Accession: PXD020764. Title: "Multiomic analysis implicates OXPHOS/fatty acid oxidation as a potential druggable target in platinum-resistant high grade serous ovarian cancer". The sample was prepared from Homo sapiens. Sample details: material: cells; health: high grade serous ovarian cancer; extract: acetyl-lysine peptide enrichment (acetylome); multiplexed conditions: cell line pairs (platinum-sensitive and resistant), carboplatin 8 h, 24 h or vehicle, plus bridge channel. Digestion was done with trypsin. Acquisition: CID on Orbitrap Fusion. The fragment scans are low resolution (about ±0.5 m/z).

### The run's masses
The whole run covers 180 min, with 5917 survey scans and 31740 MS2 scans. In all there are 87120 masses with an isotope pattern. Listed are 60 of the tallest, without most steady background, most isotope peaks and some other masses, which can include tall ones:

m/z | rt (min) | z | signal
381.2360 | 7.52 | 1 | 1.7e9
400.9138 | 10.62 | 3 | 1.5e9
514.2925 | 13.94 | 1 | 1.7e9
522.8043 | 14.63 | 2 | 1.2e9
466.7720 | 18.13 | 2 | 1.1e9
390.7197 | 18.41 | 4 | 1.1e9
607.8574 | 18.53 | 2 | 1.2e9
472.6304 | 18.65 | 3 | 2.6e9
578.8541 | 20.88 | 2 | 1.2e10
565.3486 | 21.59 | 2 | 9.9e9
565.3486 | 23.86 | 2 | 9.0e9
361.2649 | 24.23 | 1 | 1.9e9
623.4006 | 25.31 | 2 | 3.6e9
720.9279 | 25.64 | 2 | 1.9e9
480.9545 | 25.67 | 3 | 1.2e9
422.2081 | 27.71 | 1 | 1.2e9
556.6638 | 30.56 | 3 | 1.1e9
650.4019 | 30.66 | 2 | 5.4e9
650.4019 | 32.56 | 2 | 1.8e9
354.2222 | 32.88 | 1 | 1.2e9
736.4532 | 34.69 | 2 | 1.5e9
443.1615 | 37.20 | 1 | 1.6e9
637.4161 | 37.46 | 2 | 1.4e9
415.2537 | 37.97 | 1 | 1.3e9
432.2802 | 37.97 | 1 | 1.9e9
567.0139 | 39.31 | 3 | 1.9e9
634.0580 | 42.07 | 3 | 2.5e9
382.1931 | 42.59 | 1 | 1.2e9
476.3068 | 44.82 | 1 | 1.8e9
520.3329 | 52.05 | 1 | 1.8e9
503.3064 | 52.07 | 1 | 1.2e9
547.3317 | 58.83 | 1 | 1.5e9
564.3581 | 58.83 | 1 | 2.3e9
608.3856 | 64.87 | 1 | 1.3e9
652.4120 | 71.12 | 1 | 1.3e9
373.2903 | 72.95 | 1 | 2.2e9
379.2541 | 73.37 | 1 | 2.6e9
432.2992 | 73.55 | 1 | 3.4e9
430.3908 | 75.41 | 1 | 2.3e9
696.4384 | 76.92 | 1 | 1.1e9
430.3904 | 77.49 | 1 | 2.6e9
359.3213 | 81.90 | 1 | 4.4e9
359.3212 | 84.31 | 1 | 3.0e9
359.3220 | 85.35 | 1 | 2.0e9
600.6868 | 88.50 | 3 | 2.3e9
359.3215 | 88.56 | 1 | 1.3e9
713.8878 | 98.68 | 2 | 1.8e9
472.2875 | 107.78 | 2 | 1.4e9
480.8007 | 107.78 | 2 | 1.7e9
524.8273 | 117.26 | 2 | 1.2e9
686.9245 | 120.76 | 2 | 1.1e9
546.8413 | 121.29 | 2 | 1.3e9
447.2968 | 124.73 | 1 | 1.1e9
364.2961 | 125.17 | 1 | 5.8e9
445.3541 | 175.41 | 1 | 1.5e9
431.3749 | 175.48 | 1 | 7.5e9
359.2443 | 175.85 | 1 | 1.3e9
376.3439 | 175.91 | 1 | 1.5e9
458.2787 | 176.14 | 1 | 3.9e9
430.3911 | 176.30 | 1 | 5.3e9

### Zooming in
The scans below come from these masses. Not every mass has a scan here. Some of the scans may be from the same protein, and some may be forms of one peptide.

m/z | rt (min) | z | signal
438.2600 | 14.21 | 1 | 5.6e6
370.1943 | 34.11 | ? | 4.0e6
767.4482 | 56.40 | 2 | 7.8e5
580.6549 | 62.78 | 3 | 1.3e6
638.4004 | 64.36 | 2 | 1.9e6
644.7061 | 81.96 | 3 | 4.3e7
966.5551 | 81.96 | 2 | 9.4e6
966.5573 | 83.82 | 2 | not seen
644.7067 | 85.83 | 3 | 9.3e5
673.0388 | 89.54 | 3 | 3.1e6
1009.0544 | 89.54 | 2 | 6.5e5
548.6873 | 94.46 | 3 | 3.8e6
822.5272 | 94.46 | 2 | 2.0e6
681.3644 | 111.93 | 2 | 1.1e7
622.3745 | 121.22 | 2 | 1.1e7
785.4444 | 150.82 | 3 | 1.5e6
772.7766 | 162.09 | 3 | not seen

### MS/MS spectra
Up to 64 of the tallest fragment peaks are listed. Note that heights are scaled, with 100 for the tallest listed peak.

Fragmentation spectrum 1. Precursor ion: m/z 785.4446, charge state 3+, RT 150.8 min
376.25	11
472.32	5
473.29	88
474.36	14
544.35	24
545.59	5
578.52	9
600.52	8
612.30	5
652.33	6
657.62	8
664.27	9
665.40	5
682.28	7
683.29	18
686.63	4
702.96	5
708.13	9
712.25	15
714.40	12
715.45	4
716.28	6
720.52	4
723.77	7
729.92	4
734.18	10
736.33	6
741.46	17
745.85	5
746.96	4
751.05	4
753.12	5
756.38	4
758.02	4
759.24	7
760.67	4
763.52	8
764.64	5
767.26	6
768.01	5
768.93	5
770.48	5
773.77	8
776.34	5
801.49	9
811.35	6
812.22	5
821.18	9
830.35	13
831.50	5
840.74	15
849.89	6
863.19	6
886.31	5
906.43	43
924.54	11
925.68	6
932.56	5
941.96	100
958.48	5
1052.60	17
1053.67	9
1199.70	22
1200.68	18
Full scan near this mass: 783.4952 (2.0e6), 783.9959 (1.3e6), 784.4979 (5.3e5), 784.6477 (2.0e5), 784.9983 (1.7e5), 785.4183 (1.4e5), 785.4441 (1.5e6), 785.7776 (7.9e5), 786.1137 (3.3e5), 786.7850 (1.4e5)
Peptide: (+229.16)-DYGVFIQFPSGLSGLAPK(+229.16) [0.99]
Labelled peaks: 376.25 y1, 473.29 y2, 474.36 y2 isotope, 544.35 y3, 578.52 y10 2+, 657.62 y4, 664.27 b4, 665.40 b4 isotope, 683.29 b10-H2O 2+, 714.40 y5, 715.45 y5 isotope, 801.49 y6, 811.35 b5, 821.18 b13 2+, 906.43 b15 2+ or b6-H2O, 924.54 b6, 925.68 b6 isotope, 941.96 b16 2+, 1052.60 b7, 1053.67 b7 isotope, 1199.70 b8, 1200.68 b8 isotope

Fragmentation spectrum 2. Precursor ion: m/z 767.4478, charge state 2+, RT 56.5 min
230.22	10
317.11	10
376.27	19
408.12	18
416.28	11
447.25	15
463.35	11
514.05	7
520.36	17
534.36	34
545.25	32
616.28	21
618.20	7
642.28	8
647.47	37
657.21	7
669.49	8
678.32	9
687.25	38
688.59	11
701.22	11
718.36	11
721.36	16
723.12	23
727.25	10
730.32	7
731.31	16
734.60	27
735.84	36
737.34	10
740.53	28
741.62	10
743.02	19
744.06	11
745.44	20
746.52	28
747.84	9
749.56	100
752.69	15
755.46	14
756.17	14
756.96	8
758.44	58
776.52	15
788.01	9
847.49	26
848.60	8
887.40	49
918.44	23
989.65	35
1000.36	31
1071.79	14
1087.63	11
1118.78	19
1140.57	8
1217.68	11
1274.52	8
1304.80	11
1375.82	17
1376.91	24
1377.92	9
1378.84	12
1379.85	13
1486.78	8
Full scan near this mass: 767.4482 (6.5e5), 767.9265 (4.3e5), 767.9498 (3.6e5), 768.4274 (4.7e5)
Peptide: (+229.16)-SVEAAAELSAK(+229.16) [0.99]
Labelled peaks: 317.11 b1, 376.27 y1, 416.28 b2, 447.25 y2, 534.36 y3, 545.25 b3, 616.28 b4, 647.47 y4, 669.49 b5-H2O, 687.25 b5, 730.32 a6, 740.53 b6-H2O, 741.62 b6-H2O isotope, 776.52 y5, 847.49 y6, 848.60 y6 isotope, 887.40 b7, 918.44 y7, 989.65 y8, 1000.36 b8, 1087.63 b9, 1118.78 y9, 1140.57 b10-H2O, 1217.68 y10

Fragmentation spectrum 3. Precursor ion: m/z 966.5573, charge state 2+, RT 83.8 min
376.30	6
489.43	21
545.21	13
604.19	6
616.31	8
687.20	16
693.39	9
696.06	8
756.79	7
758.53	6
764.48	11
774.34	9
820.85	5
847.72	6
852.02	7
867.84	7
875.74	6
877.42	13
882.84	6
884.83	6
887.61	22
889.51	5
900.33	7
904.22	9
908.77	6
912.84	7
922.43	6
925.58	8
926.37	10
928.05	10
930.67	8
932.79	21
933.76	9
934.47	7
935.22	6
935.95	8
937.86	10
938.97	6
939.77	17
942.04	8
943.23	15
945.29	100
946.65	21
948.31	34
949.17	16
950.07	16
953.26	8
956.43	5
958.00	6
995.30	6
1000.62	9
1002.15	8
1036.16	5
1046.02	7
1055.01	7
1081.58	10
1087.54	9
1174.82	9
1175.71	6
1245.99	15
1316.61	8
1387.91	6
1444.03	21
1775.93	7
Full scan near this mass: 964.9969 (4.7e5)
Against scan 2, the neutral mass is about 398.22 Da heavier. Shared peaks include that scan's b3, b4, b5, b7, b8, b9 and y1. Moved by the same mass: scan 2's y3 to 932.79 (y6 here), y5 to 1174.82 (y8 here), y6 to 1245.99 (y9 here), y8 to 1387.91 (y11 here).
Peptide: (+229.16)-SVEAAAELSAK(+42.01)DLK(+229.16) [0.99]
Labelled peaks: 376.30 y1, 489.43 y2, 545.21 b3, 616.31 b4, 687.20 b5, 758.53 b6, 774.34 y4, 887.61 b7, 932.79 y6, 933.76 y6 isotope, 1000.62 b8, 1087.54 b9, 1174.82 y8, 1175.71 y8 isotope, 1245.99 y9, 1387.91 y11, 1444.03 b12

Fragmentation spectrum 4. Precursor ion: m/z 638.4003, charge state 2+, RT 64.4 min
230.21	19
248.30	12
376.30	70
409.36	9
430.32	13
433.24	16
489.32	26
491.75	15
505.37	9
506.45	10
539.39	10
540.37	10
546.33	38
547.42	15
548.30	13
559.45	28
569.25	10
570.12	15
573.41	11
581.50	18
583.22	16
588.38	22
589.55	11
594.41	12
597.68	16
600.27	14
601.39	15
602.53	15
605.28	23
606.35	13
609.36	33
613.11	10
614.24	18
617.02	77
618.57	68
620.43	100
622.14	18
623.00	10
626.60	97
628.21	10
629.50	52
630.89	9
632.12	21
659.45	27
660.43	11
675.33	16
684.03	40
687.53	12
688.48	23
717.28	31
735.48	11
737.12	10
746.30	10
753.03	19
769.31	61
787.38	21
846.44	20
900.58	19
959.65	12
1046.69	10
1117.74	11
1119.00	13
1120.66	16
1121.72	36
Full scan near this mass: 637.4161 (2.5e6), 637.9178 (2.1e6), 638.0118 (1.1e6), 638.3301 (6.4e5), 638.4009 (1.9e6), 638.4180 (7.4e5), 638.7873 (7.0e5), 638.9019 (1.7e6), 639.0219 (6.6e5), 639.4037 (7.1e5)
Peptide: (+229.16)-SIEEVIK(+229.16) [0.80] or another sequence or form [0.20]
Labelled peaks: 376.30 y1, 430.32 b2, 489.32 y2, 559.45 b3, 588.38 y3, 589.55 y3 isotope, 629.50 parent-H2O 2+, 688.48 b4, 717.28 y4, 769.31 b5-H2O, 787.38 b5, 846.44 y5, 900.58 b6, 959.65 y6

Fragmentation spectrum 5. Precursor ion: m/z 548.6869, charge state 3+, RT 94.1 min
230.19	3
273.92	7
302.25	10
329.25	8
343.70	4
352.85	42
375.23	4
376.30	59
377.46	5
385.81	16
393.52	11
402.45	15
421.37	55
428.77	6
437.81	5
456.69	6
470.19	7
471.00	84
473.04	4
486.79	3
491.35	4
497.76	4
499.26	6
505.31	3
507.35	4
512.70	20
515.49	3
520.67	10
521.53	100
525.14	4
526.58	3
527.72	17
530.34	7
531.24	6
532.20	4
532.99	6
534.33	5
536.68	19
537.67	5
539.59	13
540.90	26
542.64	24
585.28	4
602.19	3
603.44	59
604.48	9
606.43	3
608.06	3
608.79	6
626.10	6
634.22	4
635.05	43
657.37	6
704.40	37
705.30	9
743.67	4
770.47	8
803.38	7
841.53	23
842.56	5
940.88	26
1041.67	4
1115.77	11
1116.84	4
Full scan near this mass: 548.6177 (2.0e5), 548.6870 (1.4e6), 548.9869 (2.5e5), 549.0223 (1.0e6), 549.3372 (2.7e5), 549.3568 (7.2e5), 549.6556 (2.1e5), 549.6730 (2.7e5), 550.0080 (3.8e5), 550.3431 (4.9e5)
Peptide: (+229.16)-VSQLLAVTGK(+42.01)K(+229.16) [0.99]
Labelled peaks: 302.25 y3 2+, 329.25 b1, 352.85 y4 2+, 376.30 y1, 377.46 y1 isotope, 385.81 b5 2+, 402.45 y5 2+, 421.37 b6 2+, 437.81 y6 2+, 471.00 b7 2+, 521.53 b8 2+, 540.90 b9-H2O 2+, 603.44 y3, 604.48 y3 isotope, 635.05 b10 2+, 657.37 b4, 704.40 y4, 705.30 y4 isotope, 770.47 b5, 841.53 b6, 842.56 b6 isotope, 1041.67 b8

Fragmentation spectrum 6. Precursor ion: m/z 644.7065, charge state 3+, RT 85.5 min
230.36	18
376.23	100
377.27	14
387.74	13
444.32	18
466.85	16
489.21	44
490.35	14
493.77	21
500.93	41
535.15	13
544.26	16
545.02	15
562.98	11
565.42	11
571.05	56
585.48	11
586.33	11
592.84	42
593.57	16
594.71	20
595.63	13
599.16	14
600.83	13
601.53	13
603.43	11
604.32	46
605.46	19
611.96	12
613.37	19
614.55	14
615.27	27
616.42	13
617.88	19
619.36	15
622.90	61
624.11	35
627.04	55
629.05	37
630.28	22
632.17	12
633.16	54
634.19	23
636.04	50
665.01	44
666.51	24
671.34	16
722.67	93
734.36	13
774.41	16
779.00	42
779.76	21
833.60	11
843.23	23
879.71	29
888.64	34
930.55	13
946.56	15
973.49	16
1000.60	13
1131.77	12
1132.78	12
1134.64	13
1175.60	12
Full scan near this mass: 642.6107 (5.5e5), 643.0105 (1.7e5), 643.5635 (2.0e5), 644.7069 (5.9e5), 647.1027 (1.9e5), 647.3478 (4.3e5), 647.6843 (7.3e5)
Same neutral mass as scan 3, in a different charge state, but 2 min later. The peaks in common include that scan's b8, y1, y2 and y4.
Peptide: (+229.16)-SVEAAAELSAK(+42.01)DLK(+229.16) [0.99]
Labelled peaks: 376.23 y1, 377.27 y1 isotope, 387.74 y4 2+, 444.32 b7 2+, 466.85 y6 2+, 489.21 y2, 490.35 y2 isotope, 500.93 b8 2+, 544.26 b9 2+, 571.05 b10-H2O 2+, 586.33 y3-H2O, 604.32 y3, 605.46 y3 isotope, 665.01 b11 2+, 722.67 b12 2+, 774.41 y4, 779.00 b13 2+, 1000.60 b8

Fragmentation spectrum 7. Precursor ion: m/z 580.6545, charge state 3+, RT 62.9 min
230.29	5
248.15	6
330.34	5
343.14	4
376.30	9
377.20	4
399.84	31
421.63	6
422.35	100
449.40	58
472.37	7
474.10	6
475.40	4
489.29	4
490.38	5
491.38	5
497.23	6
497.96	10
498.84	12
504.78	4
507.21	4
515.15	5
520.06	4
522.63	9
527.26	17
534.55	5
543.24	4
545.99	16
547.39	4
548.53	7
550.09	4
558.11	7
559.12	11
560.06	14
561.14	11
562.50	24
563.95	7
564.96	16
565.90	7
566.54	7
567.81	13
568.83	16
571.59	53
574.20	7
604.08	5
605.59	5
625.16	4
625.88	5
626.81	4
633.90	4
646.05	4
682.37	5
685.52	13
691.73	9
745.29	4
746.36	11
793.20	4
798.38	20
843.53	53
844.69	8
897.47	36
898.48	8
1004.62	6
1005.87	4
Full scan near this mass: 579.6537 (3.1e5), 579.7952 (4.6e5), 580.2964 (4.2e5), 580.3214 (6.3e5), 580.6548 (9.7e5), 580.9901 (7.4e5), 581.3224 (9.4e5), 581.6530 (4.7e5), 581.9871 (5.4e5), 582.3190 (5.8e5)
Peptide: (+229.16)-EDPNLVPSISNK(+42.01)R [0.99]
Labelled peaks: 399.84 b5 2+, 422.35 y7 2+, 449.40 b6 2+, 474.10 b2, 497.96 b7 2+, 543.24 a3, 633.90 y11 2+, 685.52 b4, 691.73 y12 2+, 746.36 y6, 798.38 b5, 843.53 y7, 844.69 y7 isotope, 897.47 b6, 898.48 b6 isotope

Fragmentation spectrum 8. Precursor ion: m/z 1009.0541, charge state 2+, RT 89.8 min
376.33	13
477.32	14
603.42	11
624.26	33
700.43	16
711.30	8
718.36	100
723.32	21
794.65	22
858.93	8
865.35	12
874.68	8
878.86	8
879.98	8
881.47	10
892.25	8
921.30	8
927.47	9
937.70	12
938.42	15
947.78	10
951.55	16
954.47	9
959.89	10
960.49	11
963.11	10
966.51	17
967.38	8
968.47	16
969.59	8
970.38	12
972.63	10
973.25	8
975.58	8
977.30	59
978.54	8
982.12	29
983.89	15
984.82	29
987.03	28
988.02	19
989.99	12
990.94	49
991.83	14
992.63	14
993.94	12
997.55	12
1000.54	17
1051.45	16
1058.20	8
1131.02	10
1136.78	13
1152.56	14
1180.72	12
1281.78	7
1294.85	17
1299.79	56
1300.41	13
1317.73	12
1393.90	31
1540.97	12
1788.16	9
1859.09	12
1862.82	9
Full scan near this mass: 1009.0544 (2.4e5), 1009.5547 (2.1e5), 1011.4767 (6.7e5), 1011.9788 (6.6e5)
Peptide: (+229.16)-ANSTDYGLTAAVFTK(+229.16) [0.99]
Labelled peaks: 376.33 y1, 477.32 y2, 603.42 b4, 624.26 y3, 700.43 b5-H2O, 718.36 b5, 723.32 y4, 794.65 y5, 858.93 y14 2+, 865.35 y6, 881.47 b6, 921.30 b7-NH3, 938.42 b7, 966.51 y7, 967.38 y7 isotope, 1051.45 b8, 1136.78 y9, 1152.56 b9, 1281.78 y10-H2O, 1294.85 b11, 1299.79 y10, 1393.90 b12, 1540.97 b13

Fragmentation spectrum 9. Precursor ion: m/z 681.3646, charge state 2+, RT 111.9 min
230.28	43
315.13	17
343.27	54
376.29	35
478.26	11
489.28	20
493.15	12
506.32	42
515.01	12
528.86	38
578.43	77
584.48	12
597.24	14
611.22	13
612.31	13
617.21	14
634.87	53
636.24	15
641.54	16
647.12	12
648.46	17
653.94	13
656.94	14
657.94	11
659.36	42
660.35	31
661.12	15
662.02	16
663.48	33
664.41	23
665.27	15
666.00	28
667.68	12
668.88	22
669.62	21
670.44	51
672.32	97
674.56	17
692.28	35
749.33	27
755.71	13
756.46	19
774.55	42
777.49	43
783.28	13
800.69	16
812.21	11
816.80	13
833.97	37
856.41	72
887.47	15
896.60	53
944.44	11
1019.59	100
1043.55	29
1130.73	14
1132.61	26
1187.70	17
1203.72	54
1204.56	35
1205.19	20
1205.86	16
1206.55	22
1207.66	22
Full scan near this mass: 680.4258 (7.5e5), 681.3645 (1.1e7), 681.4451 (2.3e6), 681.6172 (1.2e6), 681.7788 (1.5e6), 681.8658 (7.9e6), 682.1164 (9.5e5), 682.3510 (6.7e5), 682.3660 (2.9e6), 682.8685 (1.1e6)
Peptide: (+229.16)-LYWGFFSGR [0.99]
Labelled peaks: 315.13 a1, 343.27 b1, 478.26 a2, 506.32 b2, 670.44 y6, 672.32 parent-H2O 2+, 674.56 b3-H2O, 692.28 b3, 749.33 b4, 856.41 y7, 896.60 b5, 1019.59 y8, 1043.55 b6, 1130.73 b7, 1187.70 b8

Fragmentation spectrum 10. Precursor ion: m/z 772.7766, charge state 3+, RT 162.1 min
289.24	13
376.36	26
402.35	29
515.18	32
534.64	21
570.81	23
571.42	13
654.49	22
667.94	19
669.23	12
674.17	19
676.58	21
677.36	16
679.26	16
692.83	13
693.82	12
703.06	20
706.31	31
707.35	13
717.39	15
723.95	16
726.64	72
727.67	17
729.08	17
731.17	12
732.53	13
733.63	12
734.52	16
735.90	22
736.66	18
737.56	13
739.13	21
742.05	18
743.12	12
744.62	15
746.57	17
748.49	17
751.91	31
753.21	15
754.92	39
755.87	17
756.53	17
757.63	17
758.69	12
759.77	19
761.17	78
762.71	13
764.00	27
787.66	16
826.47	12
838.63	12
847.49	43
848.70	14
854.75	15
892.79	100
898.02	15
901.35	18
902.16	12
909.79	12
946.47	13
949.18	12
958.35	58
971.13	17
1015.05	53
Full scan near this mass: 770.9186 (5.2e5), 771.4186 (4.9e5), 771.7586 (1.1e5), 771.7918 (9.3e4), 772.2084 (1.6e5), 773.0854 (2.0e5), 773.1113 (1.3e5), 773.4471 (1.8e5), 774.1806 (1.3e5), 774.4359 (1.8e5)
Peptide: (+229.16)-VLVLLSGGVDSTVC(+57.02)TALLNR [0.90]
Labelled peaks: 289.24 y2, 402.35 y3, 515.18 y4, 654.49 b4, 726.64 b13-H2O 2+, 847.49 y7, 854.75 b6, 892.79 b16-H2O 2+, 946.47 y8, 958.35 b17 2+, 1015.05 b18 2+

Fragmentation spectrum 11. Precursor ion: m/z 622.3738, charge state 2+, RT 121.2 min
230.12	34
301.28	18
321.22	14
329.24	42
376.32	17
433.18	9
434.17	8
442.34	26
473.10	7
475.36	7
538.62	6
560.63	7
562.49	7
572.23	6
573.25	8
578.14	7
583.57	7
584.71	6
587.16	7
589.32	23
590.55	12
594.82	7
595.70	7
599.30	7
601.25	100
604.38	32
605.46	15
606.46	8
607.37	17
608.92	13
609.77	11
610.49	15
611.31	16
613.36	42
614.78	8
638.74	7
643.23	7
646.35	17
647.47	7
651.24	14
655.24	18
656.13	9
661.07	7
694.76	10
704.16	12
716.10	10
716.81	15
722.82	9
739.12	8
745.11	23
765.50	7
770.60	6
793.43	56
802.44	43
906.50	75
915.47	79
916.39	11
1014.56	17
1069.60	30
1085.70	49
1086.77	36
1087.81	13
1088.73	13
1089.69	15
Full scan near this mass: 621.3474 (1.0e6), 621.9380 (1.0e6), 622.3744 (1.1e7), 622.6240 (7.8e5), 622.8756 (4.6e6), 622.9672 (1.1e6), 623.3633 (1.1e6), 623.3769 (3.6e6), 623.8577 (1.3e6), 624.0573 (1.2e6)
Peptide: (+229.16)-VLFGFLYR [0.99]
Labelled peaks: 301.28 a1, 329.24 b1, 433.18 y3-H2O, 442.34 b2, 589.32 b3, 613.36 parent-H2O 2+, 646.35 b4, 647.47 b4 isotope, 655.24 y5, 656.13 y5 isotope, 765.50 a5, 793.43 b5, 802.44 y6, 906.50 b6, 915.47 y7, 916.39 y7 isotope, 1069.60 b7

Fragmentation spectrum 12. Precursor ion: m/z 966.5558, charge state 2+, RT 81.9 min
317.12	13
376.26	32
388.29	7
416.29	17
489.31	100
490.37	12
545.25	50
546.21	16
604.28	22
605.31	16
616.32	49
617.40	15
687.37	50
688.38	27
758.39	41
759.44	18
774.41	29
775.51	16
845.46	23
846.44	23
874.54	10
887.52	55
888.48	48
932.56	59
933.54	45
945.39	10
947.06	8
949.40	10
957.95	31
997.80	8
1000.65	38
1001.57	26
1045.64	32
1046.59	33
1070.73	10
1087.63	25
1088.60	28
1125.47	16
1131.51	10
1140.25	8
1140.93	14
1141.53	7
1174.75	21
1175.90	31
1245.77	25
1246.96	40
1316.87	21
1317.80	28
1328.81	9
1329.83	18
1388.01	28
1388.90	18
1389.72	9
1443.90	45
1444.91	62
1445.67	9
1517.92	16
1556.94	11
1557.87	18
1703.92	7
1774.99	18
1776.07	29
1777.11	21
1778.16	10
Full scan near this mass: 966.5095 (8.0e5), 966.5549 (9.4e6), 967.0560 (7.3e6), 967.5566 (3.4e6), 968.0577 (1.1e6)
The same neutral mass as scan 6, at another charge, but 4 min earlier. The peaks in common include scan 6's b8, y1, y2, y3 and y4.
Peptide: (+229.16)-SVEAAAELSAK(+42.01)DLK(+229.16) [0.99]
Labelled peaks: 317.12 b1, 376.26 y1, 388.29 a2, 416.29 b2, 489.31 y2, 490.37 y2 isotope, 545.25 b3, 546.21 b3 isotope, 604.28 y3, 616.32 b4, 617.40 b4 isotope, 687.37 b5, 688.38 b5 isotope, 758.39 b6, 759.44 b6 isotope, 774.41 y4, 775.51 y4 isotope, 845.46 y5, 887.52 b7, 932.56 y6, 933.54 y6 isotope, 957.95 parent-H2O 2+, 1000.65 b8, 1001.57 b8 isotope, 1045.64 y7, 1087.63 b9, 1141.53 b10-NH3, 1174.75 y8, 1245.77 y9, 1316.87 y10, 1328.81 b11, 1443.90 b12, 1556.94 b13

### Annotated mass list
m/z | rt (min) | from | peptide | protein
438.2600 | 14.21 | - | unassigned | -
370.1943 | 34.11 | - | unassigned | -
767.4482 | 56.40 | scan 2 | (+229.16)-SVEAAAELSAK(+229.16) | PTMS
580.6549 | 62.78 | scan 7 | (+229.16)-EDPNLVPSISNK(+42.01)R | COX5B
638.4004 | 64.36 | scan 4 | (+229.16)-SIEEVIK(+229.16) (uncertain) | ALDH1A3 (or a close relative), if the peptide is right
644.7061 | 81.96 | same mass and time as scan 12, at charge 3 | (+229.16)-SVEAAAELSAK(+42.01)DLK(+229.16) | PTMS
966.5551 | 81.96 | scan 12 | (+229.16)-SVEAAAELSAK(+42.01)DLK(+229.16) | PTMS
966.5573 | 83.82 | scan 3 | (+229.16)-SVEAAAELSAK(+42.01)DLK(+229.16) | PTMS
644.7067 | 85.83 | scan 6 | (+229.16)-SVEAAAELSAK(+42.01)DLK(+229.16) | PTMS
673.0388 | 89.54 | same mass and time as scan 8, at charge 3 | (+229.16)-ANSTDYGLTAAVFTK(+229.16) | ALDH1A3
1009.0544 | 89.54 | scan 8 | (+229.16)-ANSTDYGLTAAVFTK(+229.16) | ALDH1A3
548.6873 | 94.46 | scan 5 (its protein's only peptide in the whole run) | (+229.16)-VSQLLAVTGK(+42.01)K(+229.16) | CBFB (rests on one peptide)
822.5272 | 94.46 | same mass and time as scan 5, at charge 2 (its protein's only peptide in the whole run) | (+229.16)-VSQLLAVTGK(+42.01)K(+229.16) | CBFB (rests on one peptide)
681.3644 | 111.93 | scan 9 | (+229.16)-LYWGFFSGR | B3GALT6
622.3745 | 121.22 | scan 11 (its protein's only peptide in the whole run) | (+229.16)-VLFGFLYR | NUDCD3 (rests on one peptide)
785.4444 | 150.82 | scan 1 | (+229.16)-DYGVFIQFPSGLSGLAPK(+229.16) | PDCD11
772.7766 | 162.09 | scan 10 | (+229.16)-VLVLLSGGVDSTVC(+57.02)TALLNR | GMPS

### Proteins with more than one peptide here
- Scans 2, 3, 6 and 12: 2 peptides of Parathymosin (PTMS, P20962). These scans cover residues 5-18 of its 102 residues.